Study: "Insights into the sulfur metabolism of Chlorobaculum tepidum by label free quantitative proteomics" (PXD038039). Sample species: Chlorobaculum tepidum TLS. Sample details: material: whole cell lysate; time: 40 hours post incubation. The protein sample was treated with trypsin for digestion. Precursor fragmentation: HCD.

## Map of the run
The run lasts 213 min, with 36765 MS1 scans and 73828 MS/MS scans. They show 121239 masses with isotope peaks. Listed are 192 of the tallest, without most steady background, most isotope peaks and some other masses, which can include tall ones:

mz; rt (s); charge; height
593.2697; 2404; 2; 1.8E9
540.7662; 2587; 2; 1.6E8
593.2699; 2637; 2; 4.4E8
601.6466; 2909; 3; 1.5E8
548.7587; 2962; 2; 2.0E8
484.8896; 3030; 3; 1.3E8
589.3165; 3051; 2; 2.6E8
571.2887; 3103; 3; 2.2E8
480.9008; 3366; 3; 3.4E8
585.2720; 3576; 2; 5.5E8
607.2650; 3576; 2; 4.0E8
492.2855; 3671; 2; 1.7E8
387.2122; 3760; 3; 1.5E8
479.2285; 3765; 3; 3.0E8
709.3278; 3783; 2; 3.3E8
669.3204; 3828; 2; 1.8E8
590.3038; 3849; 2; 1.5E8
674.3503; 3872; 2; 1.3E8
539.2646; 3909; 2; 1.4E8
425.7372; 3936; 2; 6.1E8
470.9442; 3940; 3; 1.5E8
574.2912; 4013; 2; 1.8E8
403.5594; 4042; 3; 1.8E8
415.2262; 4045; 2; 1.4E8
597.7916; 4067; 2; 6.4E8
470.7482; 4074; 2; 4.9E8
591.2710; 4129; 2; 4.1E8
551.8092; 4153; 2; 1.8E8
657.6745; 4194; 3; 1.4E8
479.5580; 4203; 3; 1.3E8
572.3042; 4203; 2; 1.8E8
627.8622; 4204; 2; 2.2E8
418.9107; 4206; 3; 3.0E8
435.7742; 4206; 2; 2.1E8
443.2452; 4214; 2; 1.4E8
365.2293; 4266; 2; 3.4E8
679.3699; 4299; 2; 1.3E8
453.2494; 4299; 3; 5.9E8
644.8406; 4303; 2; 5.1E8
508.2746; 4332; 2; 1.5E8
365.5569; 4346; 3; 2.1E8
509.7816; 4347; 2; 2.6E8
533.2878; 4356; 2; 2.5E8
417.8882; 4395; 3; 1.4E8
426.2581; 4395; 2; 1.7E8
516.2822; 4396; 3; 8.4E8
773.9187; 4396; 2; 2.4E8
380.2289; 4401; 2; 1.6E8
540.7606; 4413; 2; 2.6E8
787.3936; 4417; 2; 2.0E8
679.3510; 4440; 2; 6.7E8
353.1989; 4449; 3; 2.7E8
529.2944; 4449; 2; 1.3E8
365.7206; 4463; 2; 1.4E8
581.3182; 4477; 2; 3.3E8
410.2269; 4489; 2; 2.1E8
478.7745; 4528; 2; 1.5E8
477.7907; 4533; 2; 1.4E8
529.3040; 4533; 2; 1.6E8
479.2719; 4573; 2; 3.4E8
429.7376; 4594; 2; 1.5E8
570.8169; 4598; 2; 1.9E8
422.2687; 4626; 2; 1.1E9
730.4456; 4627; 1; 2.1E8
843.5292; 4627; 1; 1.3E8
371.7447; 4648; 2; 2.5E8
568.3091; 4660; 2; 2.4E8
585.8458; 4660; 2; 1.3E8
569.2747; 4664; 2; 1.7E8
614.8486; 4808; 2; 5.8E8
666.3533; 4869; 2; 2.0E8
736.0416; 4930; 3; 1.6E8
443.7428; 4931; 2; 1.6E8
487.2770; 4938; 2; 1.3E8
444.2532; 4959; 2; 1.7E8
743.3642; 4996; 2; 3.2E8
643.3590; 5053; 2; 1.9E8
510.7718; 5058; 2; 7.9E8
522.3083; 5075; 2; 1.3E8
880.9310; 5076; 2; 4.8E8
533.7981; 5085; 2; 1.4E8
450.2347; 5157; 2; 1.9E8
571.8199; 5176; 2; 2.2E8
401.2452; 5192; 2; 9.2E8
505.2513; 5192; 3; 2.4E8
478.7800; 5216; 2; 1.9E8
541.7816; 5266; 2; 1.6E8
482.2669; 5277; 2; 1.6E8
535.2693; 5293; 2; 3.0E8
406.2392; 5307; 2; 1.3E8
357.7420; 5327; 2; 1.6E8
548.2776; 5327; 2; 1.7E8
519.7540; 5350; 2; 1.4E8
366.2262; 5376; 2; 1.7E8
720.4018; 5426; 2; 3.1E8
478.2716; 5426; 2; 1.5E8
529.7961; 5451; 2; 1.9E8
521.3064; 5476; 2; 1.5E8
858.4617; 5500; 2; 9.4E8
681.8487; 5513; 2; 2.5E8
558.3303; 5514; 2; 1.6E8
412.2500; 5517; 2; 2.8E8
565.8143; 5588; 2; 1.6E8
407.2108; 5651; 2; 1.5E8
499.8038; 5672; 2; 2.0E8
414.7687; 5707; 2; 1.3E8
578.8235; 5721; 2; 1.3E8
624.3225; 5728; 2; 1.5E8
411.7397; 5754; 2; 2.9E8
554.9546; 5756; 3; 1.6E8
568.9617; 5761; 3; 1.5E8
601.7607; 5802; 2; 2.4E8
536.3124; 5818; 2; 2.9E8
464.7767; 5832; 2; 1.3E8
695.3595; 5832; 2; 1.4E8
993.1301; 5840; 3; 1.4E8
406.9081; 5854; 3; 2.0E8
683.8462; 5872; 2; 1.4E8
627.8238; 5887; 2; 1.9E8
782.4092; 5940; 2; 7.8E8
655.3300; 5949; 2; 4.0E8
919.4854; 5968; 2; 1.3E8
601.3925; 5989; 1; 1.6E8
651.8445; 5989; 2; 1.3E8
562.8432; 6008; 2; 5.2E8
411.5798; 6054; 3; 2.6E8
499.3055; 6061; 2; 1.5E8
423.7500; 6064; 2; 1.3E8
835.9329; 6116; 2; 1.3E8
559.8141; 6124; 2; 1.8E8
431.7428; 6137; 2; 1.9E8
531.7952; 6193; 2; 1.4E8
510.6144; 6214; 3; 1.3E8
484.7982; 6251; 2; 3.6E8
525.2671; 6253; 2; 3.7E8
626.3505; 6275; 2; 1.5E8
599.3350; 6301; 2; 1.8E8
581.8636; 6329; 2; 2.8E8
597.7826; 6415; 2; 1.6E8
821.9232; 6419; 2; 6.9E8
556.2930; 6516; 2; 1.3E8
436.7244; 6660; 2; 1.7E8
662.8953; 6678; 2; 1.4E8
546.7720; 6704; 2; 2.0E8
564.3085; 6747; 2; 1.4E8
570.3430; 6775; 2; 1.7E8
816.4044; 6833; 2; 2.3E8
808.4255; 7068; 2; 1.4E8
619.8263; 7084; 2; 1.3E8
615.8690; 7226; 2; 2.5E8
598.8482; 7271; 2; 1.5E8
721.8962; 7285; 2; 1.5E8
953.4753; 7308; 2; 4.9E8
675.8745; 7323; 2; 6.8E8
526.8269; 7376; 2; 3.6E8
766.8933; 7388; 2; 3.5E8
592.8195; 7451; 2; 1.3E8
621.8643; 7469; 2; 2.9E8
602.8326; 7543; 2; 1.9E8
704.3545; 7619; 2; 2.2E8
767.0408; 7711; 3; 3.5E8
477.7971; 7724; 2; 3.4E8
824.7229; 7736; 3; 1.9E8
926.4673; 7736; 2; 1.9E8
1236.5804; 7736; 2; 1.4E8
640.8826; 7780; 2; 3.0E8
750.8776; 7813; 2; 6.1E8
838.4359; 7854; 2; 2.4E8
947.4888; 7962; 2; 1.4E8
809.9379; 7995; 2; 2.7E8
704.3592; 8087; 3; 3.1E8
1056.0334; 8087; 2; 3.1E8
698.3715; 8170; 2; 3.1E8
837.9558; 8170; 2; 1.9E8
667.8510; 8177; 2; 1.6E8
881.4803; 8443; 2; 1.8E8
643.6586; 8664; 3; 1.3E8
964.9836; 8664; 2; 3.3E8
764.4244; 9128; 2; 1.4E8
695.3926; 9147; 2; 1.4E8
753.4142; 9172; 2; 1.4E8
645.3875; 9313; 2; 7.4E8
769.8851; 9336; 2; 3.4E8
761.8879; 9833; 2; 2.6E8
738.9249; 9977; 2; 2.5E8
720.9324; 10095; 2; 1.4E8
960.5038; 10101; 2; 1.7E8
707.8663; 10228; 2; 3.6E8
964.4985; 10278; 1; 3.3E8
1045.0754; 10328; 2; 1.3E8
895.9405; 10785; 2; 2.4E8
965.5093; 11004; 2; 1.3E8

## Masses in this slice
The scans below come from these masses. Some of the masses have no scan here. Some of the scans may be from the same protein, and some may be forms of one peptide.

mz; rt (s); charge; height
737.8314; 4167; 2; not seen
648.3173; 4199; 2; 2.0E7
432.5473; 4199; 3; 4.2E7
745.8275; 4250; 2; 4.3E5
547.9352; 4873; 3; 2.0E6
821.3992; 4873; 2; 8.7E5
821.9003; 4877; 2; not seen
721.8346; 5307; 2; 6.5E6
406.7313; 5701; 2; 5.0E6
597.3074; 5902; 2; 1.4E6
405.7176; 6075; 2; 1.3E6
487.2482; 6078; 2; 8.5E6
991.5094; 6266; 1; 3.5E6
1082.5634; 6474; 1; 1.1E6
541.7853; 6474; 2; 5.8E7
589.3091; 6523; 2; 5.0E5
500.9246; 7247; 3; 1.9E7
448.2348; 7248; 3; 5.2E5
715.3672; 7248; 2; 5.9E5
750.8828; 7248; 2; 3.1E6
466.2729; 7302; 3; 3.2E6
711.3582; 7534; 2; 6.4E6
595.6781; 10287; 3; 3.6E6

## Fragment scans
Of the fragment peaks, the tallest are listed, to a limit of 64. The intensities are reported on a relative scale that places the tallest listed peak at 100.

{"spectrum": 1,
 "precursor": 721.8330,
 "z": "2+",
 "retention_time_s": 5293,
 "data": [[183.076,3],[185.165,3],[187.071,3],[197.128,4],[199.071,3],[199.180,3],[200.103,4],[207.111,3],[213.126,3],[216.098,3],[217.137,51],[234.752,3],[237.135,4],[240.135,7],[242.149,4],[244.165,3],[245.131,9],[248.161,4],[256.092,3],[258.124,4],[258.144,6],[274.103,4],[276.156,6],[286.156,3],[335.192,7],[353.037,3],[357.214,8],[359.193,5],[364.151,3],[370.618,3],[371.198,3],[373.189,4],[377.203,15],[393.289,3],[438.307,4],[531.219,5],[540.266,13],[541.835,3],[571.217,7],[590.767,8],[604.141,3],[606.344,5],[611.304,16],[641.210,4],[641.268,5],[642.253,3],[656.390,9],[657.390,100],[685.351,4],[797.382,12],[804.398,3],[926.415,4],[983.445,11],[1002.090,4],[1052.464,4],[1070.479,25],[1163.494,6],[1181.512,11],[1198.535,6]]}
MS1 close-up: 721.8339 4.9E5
Ranking: {"MLQSGEWAYTEK": "99%"}
Protein: IscU protein (iscU, Q8KB04)
Fragment assignments: internal GE at 187.071, internal QS at 216.098, a2 at 217.137, internal LQ at 242.149, b2 at 245.131, internal SGE-H2O at 256.092, internal WA at 258.124, y2-H2O at 258.144, internal SGE at 274.103, y2 at 276.156, y3-H2O at 359.193, b3 at 373.189, y3 at 377.203, y4 at 540.266, y10-H2O^2+ at 590.767, y5 at 611.304, y6 at 797.382, y8 at 983.445, y9-H2O at 1052.464, y9 at 1070.479, y10-NH3 at 1181.512, y10 at 1198.535

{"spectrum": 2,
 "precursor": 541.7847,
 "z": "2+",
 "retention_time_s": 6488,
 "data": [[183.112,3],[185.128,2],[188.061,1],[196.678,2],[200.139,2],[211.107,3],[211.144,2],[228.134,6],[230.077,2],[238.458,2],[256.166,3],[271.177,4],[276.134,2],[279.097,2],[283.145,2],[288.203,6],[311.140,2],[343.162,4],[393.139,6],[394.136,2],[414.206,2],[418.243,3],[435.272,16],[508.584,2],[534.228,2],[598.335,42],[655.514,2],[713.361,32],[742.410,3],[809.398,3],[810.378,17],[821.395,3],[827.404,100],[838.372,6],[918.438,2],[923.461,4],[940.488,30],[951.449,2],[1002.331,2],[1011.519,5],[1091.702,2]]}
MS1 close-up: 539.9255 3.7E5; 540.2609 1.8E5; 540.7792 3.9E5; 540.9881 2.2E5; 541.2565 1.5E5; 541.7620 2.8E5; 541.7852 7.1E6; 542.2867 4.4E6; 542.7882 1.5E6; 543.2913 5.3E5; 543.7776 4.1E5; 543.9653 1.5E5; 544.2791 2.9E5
Ranking: {"AAINDYFIR": "99%"}
Protein: IscU protein (iscU, Q8KB04)
Fragment assignments: internal AI at 185.128, internal IN-CO at 200.139, internal IN at 228.134, internal ND at 230.077, b3 at 256.166, y2-NH3 at 271.177, internal DY at 279.097, internal YF-CO at 283.145, y2 at 288.203, internal YF at 311.140, internal IND at 343.162, internal NDY at 393.139, y6^2+ at 414.206, y3-NH3 at 418.243, y3 at 435.272, y4 at 598.335, y5 at 713.361, y6-H2O at 809.398, y6-NH3 at 810.378, y6 at 827.404, y7-NH3 at 923.461, y7 at 940.488, y8 at 1011.519

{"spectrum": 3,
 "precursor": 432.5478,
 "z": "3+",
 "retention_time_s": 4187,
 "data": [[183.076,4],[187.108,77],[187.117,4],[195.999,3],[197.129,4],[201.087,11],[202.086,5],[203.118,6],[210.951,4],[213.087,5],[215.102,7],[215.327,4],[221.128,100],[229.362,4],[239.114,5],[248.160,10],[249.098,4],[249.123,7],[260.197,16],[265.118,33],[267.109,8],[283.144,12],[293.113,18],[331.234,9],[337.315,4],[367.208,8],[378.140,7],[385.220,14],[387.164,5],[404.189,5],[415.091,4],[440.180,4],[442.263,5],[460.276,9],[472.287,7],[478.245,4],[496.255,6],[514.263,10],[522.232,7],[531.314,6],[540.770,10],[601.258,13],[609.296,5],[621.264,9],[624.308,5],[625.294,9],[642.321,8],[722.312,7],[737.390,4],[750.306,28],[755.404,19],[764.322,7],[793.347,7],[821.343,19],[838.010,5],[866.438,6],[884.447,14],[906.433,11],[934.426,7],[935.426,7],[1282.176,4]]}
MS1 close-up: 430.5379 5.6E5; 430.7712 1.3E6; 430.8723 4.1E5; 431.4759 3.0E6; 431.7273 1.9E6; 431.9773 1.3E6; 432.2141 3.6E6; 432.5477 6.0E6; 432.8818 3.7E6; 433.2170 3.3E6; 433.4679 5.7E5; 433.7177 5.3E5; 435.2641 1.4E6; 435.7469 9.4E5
Ranking: {"TFYELQEHTK": "99%"}
Protein: IscU protein (iscU, Q8KB04)
Fragment assignments: a2 at 221.128, y2 at 248.160, b2 at 249.123, y3-H2O at 367.208, y3 at 385.220, internal FYE at 440.180, y4-H2O at 496.255, y4 at 514.263, y5-H2O at 624.308, y5-NH3 at 625.294, y5 at 642.321, y6-H2O at 737.390, y6 at 755.404, y7-H2O at 866.438, y7 at 884.447

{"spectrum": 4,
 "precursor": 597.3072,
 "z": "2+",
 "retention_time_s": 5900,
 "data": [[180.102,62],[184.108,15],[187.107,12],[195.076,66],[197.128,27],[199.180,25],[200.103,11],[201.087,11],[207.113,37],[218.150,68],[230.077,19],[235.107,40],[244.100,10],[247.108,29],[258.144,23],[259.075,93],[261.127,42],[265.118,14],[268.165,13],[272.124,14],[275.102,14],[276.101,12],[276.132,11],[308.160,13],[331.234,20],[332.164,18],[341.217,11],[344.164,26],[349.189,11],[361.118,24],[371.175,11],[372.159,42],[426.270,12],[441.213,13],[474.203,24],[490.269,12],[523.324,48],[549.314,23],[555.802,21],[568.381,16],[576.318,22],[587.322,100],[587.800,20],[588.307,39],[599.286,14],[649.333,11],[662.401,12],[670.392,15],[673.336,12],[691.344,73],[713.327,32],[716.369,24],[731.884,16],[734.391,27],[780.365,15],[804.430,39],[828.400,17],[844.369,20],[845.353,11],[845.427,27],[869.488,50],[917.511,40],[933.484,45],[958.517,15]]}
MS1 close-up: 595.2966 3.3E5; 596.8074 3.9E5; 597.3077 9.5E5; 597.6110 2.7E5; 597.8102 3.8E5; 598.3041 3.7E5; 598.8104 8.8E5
Ranking: {"QM(+15.99)LIDNMIAK as its M+1 isotope": "90%"}
Protein: Ribonuclease Y (rny, Q8KEF5)
Fragment assignments: y2 at 218.150, b2-NH3 at 259.075, b2 at 276.101, y3 at 331.234, internal DNM at 361.118, b3-H2O at 371.175, b3-NH3 at 372.159, internal IDNM at 474.203, y5 at 576.318, precursor-H2O^2+ at 587.800, precursor-H2O^2+ M+1 at 588.307, b5-H2O at 599.286, y6-H2O at 673.336, y6 at 691.344, b6-H2O at 713.327, y7 at 804.430, b7-H2O at 844.369, b7-NH3 at 845.353, y8 at 917.511
Probable co-eluting peptide: IM(+15.99)AQFPPM(+15.99)VK (2+, m/z 597.31): b2 at 261.127, b3 at 332.164, y4 at 490.269, y5 at 587.322, y6 at 734.391, y8 at 933.484

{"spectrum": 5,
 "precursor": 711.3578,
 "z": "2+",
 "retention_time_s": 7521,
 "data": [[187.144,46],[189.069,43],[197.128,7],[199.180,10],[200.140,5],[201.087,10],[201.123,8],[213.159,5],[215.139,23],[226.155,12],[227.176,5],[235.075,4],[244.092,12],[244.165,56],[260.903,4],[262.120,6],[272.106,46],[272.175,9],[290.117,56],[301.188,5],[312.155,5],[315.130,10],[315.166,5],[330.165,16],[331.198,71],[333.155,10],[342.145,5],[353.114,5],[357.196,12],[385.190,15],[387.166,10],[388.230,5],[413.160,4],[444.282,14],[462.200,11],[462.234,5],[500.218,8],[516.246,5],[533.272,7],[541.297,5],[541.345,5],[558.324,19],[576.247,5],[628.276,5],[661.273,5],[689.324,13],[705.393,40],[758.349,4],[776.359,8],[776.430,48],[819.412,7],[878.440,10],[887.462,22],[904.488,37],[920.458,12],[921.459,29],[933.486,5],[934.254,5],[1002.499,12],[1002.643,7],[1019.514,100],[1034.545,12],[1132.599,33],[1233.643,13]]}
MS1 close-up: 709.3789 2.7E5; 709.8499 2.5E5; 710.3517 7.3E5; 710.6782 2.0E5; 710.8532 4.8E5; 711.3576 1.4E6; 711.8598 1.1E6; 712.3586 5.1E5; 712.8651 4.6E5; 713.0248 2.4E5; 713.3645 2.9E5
Ranking: {"GMTLDQAFNISPK": "99%"}
Protein: IscU protein (iscU, Q8KB04)
Fragment assignments: internal TL-CO at 187.144, b2 at 189.069, internal TL-H2O at 197.128, internal IS at 201.123, internal TL at 215.139, y2-H2O at 226.155, internal DQ at 244.092, y2 at 244.165, a3 at 262.120, b3-H2O at 272.106, b3 at 290.117, internal TLD-H2O at 312.155, internal DQA at 315.130, internal NIS at 315.166, internal TLD at 330.165, y3 at 331.198, internal AFN at 333.155, b4-H2O at 385.190, y4 at 444.282, internal DQAF at 462.200, internal FNIS at 462.234, b5-H2O at 500.218, y5-NH3 at 541.297, y5 at 558.324, b6-H2O at 628.276, y6 at 705.393, y7 at 776.430, y8-NH3 at 887.462, y8 at 904.488, y9 at 1019.514, y10 at 1132.599, y11 at 1233.643

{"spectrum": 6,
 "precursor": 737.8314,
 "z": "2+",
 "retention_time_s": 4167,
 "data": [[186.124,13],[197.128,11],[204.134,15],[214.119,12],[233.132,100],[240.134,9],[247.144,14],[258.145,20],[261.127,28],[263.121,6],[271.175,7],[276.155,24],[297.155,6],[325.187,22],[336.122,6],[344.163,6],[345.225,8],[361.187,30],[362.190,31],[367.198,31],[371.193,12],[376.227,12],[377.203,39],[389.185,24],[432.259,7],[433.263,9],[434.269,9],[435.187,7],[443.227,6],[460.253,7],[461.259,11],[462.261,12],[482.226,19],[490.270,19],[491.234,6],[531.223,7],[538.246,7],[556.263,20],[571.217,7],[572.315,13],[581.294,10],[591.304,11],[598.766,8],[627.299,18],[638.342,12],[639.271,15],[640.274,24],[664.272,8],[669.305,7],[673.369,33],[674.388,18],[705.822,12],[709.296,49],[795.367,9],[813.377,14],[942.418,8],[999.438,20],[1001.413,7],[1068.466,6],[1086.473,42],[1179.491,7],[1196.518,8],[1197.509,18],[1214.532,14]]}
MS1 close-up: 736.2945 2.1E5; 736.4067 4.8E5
Ranking: no confident match

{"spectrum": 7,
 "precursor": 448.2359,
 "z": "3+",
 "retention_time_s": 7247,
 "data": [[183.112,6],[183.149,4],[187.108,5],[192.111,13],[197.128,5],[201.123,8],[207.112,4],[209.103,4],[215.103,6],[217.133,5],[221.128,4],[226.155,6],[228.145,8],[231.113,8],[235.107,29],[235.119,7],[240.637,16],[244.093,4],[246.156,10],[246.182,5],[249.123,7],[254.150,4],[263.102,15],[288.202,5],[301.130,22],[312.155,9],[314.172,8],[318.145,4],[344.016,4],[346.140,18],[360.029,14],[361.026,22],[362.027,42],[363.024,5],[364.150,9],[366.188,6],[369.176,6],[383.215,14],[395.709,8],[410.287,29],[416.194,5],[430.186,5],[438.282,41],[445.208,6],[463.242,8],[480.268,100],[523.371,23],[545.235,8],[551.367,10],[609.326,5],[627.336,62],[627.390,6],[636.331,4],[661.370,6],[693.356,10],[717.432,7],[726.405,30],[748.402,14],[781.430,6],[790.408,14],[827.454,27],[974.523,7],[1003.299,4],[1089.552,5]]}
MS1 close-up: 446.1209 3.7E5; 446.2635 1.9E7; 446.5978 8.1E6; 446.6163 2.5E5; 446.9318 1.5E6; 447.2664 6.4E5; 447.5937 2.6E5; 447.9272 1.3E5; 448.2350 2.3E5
Ranking: {"GPVDFTVFPHAR": "99%"}
Protein: DUF4136 domain-containing protein (CT1519, Q8KCA5)
Fragment assignments: y3^2+ at 192.111, a3 at 226.155, y2-H2O at 228.145, y4^2+ at 240.637, y2 at 246.156, b3 at 254.150, internal PVD at 312.155, y5^2+ at 314.172, internal DFT-H2O at 346.140, internal DFT at 364.150, y3-NH3 at 366.188, b4 at 369.176, y3 at 383.215, y4-NH3 at 463.242, y4 at 480.268, y5 at 627.336, y6 at 726.405, y7 at 827.454, y8 at 974.523, y9 at 1089.552

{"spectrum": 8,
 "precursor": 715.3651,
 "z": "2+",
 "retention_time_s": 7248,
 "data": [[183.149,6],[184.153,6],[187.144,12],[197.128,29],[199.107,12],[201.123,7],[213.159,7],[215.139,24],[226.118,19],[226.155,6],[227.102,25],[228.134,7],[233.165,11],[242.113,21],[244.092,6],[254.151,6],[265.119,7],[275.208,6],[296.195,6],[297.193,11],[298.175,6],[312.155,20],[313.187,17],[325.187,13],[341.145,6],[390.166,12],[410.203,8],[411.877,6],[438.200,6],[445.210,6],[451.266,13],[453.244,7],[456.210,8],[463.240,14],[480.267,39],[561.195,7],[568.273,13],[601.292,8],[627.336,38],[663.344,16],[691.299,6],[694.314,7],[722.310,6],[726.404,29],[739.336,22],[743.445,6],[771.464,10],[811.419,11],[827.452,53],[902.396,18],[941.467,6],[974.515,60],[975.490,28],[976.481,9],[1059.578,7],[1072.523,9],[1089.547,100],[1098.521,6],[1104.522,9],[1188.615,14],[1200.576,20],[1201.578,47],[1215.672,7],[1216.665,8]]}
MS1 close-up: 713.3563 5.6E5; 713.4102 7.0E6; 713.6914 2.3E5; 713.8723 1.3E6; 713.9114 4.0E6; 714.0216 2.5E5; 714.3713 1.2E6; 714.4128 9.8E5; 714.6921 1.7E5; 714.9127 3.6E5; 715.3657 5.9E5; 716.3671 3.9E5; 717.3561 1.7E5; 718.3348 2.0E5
Relative to scan 7, the neutral mass is about 87.03 Da heavier. The two peak together, so the shorter may have broken off the longer in the ion source. Shared peaks include that scan's y4, y5, y6, y7, y8 and y9. Moved by the same mass: that scan's b4 to 456.210 (b5 here).
Ranking: {"SGPVDFTVFPHAR": "99%"}
Protein: DUF4136 domain-containing protein (CT1519, Q8KCA5)
Fragment assignments: internal PV at 197.128, internal TV at 201.123, b3 at 242.113, internal GPV at 254.151, internal PVD at 312.155, b5-H2O at 438.200, b5 at 456.210, y4-NH3 at 463.240, y4 at 480.267, y5 at 627.336, y6 at 726.404, y7 at 827.452, y8 at 974.515, y9-NH3 at 1072.523, y9 at 1089.547, y10 at 1188.615

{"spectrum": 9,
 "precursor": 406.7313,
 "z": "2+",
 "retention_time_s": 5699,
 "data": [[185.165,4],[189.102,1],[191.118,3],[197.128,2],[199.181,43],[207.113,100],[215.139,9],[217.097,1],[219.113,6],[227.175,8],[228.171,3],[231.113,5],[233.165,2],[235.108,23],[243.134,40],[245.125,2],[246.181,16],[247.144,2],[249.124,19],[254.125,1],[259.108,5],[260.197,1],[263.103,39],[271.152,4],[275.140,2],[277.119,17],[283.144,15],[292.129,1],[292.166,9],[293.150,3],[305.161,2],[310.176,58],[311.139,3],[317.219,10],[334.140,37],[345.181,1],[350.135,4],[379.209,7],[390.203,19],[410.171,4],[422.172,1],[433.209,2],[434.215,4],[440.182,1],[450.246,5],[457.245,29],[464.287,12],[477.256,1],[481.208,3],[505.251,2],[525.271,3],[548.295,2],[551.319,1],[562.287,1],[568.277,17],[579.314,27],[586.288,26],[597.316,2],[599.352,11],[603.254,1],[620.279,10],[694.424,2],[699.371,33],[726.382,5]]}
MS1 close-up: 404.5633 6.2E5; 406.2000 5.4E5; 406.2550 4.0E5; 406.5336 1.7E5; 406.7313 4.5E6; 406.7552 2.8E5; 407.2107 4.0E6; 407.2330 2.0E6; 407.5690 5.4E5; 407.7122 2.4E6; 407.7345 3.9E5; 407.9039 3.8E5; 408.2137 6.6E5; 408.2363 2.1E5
Ranking: no confident match
Part of the spectrum fits: SFDFAVK (2+, m/z 407.21): b2 at 235.108, y2 at 246.181, y3 at 317.219, b3 at 350.135, y4 at 464.287, y5 at 579.314, y6 at 726.382

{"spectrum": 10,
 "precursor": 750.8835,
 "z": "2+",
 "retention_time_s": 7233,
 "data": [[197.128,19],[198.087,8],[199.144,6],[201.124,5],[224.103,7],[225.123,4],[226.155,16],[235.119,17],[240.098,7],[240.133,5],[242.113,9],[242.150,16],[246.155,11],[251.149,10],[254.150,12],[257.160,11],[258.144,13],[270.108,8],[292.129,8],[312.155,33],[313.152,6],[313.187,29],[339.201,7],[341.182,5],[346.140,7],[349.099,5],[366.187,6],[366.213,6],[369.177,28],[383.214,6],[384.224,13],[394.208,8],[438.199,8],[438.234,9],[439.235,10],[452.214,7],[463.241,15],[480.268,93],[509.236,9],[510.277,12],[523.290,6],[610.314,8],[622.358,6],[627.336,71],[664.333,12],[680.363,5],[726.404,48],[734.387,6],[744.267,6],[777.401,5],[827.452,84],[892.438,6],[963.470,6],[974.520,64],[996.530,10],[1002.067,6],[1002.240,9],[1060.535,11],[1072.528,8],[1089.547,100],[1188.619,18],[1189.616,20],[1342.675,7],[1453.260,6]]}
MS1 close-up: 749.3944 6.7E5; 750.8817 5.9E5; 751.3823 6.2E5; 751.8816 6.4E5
Relative to scan 8, this peptide measures about 71.04 Da heavier. The two peak together, so the shorter may have broken off the longer in the ion source. Recurring here: that scan's y4, y5, y6, y7, y8, y9 and y10. Moved by the same mass: scan 8's b3 to 313.152 (b4 here).
Ranking: {"ASGPVDFTVFPHAR": "99%"}
Protein: DUF4136 domain-containing protein (CT1519, Q8KCA5)
Fragment assignments: internal PV at 197.128, b3-H2O at 198.087, internal TV at 201.124, internal SGP-H2O at 224.103, internal PH at 235.119, internal SGP at 242.113, y2 at 246.155, internal GPV at 254.150, internal PVD at 312.155, b4 at 313.152, internal SGPV at 341.182, y3-NH3 at 366.187, internal GPVD at 369.177, y3 at 383.214, b5-H2O at 394.208, y4-NH3 at 463.241, y4 at 480.268, b6-H2O at 509.236, y5-NH3 at 610.314, y5 at 627.336, y6 at 726.404, y7 at 827.452, y8 at 974.520, y9-NH3 at 1072.528, y9 at 1089.547, y10 at 1188.619, y10 M+1 at 1189.616

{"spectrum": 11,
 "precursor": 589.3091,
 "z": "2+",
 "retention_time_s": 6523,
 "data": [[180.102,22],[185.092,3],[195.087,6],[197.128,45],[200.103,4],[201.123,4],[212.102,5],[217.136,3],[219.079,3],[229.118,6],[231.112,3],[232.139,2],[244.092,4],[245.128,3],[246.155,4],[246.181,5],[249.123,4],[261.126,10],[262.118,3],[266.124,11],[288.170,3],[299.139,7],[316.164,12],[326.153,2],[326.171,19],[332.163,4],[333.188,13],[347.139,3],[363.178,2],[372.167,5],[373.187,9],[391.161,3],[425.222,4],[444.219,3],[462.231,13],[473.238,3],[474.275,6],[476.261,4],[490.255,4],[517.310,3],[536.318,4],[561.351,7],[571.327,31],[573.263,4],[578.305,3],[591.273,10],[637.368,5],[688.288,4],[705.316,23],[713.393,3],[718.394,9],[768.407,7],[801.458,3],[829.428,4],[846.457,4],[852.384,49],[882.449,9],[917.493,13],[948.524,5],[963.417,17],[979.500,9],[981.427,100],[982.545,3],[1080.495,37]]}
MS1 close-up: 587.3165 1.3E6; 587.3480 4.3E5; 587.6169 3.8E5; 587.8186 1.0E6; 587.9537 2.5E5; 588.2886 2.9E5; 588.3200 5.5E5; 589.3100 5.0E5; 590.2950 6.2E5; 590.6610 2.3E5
Ranking: {"IM(+15.99)AQFPPMVK": "90%"}
Protein: DUF4136 domain-containing protein (CT1519, Q8KCA5)
Fragment assignments: b2-CH4SO at 197.128, y2 at 246.181, b2 at 261.126, b3 at 332.163, y4 at 474.275, y5 at 571.327, y6 at 718.394, y7-NH3 at 829.428, y7 at 846.457, y8 at 917.493
Probable co-eluting peptide: AEPNMTTIFR (2+, m/z 590.29): y4 at 536.318, y5 at 637.368, y6 at 768.407, y7 at 882.449, y8 at 979.500

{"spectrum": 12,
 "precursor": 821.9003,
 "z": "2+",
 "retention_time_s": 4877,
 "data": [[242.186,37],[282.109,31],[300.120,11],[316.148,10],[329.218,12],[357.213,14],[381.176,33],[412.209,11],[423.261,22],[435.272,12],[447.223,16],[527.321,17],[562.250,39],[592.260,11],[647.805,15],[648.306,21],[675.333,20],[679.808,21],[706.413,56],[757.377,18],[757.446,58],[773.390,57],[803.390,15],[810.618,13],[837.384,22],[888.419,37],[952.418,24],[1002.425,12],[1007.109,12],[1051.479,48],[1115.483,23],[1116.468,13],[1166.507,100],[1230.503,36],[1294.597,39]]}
Ranking: {"GILKDYDSSVQM(+15.99)NR as its M+1 isotope": "90%"}
Protein: DUF4136 domain-containing protein (CT1519, Q8KCA5)
Fragment assignments: b5 at 527.321, y11-CH4SO^2+ at 647.805, y11-CH4SO^2+ M+1 at 648.306, y11^2+ at 679.808, y7-CH4SO at 773.390, y7 at 837.384, y8-CH4SO at 888.419, y8 at 952.418, y9-CH4SO at 1051.479, y9 at 1115.483, y10-CH4SO at 1166.507, y10 at 1230.503

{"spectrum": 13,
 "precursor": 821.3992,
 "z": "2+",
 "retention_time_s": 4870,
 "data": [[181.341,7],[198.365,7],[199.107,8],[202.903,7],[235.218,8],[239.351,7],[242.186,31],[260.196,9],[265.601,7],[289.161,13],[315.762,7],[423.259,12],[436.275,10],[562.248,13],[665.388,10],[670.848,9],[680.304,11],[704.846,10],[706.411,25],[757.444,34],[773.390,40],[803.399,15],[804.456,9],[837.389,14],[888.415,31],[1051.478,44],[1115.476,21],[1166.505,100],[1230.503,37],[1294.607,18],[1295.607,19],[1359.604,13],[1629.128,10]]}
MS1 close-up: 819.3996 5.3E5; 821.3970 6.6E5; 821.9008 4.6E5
Ranking: {"GILKDYDSSVQM(+15.99)NR": "90%"}
Protein: DUF4136 domain-containing protein (CT1519, Q8KCA5)
Fragment assignments: y2 at 289.161, y7-CH4SO at 773.390, y7 at 837.389, y8-CH4SO at 888.415, y9-CH4SO at 1051.478, y9 at 1115.476, y10-CH4SO at 1166.505, y10 at 1230.503, y11-CH4SO at 1294.607, y11-CH4SO M+1 at 1295.607

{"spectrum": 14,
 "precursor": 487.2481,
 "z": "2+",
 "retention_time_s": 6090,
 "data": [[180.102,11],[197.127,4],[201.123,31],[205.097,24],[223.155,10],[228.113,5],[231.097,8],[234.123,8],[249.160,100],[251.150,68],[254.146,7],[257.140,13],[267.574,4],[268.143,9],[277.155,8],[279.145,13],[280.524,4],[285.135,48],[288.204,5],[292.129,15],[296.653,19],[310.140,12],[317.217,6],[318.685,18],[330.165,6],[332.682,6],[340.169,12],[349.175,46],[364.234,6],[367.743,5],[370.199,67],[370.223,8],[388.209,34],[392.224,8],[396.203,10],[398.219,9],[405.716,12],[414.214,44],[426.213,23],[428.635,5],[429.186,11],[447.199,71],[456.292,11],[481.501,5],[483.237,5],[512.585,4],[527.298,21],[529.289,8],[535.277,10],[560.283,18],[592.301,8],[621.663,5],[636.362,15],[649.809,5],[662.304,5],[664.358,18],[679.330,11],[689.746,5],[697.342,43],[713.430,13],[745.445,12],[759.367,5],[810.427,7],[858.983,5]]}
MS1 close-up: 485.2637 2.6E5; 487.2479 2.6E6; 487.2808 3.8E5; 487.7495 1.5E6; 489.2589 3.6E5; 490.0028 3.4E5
Ranking: {"YIHLHFGS": "99%"}
Protein: IscU protein (iscU, Q8KB04)
Fragment assignments: internal FG at 205.097, internal IH-CO at 223.155, a2 at 249.160, internal IH at 251.150, internal HF-CO at 257.140, b2 at 277.155, internal HF at 285.135, y3-H2O at 292.129, y3 at 310.140, b5^2+ at 332.682, y6-H2O^2+ at 340.169, y6^2+ at 349.175, internal IHL at 364.234, internal HLH at 388.209, b3-H2O at 396.203, internal LHF at 398.219, y7^2+ at 405.716, b3 at 414.214, y4-H2O at 429.186, y4 at 447.199, b4 at 527.298, internal HLHF at 535.277, y5 at 560.283, a5 at 636.362, b5 at 664.358, y6-H2O at 679.330, y6 at 697.342, y7 at 810.427

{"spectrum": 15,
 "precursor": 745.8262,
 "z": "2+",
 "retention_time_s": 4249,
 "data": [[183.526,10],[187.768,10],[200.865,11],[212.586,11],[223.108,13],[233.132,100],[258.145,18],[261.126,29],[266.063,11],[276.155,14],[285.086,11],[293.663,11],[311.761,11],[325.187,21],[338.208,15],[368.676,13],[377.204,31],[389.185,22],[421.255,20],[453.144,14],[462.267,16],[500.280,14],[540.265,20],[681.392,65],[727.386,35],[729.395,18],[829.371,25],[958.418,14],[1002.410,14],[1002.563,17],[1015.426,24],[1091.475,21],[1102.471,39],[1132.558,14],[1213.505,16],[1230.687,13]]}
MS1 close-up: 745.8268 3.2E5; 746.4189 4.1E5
Relative to scan 1, the neutral mass is about 47.99 Da heavier. Recurring here: scan 1's y2, y3 and y4.
Ranking: {"M(+15.99)LQSGEW(+31.99)AYTEK": "90%"}
Protein: IscU protein (iscU, Q8KB04)
Fragment assignments: a2 at 233.132, y2-H2O at 258.145, b2 at 261.126, y2 at 276.155, b3-CH4SO at 325.187, y3 at 377.204, b3 at 389.185, y4 at 540.265, y6 at 829.371, y7 at 958.418, y8 at 1015.426, y9 at 1102.471, y10-NH3 at 1213.505

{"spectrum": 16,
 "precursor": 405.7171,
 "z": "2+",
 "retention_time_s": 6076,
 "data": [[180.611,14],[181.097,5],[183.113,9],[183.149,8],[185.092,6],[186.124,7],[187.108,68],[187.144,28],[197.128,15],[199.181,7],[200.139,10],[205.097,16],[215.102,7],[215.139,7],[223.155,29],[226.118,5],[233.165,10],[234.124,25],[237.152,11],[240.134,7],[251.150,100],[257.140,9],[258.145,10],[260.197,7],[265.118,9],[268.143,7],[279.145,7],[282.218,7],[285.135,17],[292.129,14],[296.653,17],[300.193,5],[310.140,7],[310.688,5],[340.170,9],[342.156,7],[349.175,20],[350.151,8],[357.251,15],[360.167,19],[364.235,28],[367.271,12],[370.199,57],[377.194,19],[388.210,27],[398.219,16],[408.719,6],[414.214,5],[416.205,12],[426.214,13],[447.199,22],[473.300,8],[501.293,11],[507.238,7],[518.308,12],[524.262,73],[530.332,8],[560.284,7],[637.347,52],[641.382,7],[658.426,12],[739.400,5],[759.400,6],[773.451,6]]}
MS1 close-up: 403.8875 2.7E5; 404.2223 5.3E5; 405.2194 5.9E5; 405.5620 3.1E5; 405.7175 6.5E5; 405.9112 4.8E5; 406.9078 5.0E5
Against scan 14, this peptide measures about 163.06 Da lighter. Shared peaks include scan 14's y3, y4, y5 and y6^2+. Moved by the same mass: scan 14's b3 to 251.150 (b2 here), b4 to 364.235 (b3 here), b5 to 501.293 (b4 here).
Ranking: {"IHLHFGS": "95%"}
Protein: IscU protein (iscU, Q8KB04)
Fragment assignments: a2 at 223.155, b2 at 251.150, y3-H2O at 292.129, y3 at 310.140, y6-H2O^2+ at 340.170, internal HFG at 342.156, y6^2+ at 349.175, b3 at 364.235, internal HLH at 388.210, internal LHF at 398.219, y4 at 447.199, a4 at 473.300, b4 at 501.293, y5 at 560.284

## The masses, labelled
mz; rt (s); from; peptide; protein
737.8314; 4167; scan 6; unlabelled; -
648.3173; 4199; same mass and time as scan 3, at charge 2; TFYELQEHTK; iscU
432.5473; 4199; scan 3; TFYELQEHTK; iscU
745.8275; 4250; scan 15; M(+15.99)LQSGEW(+31.99)AYTEK; iscU
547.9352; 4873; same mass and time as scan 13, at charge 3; GILKDYDSSVQM(+15.99)NR; DUF4136 domain-containing protein (Q8KCA5)
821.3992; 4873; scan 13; GILKDYDSSVQM(+15.99)NR; DUF4136 domain-containing protein (Q8KCA5)
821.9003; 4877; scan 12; GILKDYDSSVQM(+15.99)NR as its M+1 isotope; DUF4136 domain-containing protein (Q8KCA5)
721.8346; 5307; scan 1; MLQSGEWAYTEK; iscU
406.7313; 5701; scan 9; unlabelled; -
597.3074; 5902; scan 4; QM(+15.99)LIDNMIAK as its M+1 isotope; rny
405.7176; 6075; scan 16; IHLHFGS; iscU
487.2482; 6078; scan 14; YIHLHFGS; iscU
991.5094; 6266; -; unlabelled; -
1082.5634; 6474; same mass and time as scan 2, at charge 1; AAINDYFIR; iscU
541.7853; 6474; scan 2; AAINDYFIR; iscU
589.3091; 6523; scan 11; IM(+15.99)AQFPPMVK; DUF4136 domain-containing protein (Q8KCA5)
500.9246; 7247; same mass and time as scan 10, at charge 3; ASGPVDFTVFPHAR; DUF4136 domain-containing protein (Q8KCA5)
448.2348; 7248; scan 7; GPVDFTVFPHAR; DUF4136 domain-containing protein (Q8KCA5)
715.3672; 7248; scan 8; SGPVDFTVFPHAR; DUF4136 domain-containing protein (Q8KCA5)
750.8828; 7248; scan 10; ASGPVDFTVFPHAR; DUF4136 domain-containing protein (Q8KCA5)
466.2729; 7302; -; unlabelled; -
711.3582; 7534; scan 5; GMTLDQAFNISPK; iscU
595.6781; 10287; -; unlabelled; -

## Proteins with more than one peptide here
- Scans 1, 2, 3, 5, 14, 15 and 16: 6 peptides of IscU protein (iscU, Q8KB04). These scans cover residues 1-12, 86-98, 124-132, 168-177 and 196-203 of its 203 residues.
- Scans 7, 8, 10, 11, 12 and 13: 5 peptides of DUF4136 domain-containing protein (CT1519, Q8KCA5). These scans cover residues 82-95, 164-177 and 186-195 of its 195 residues.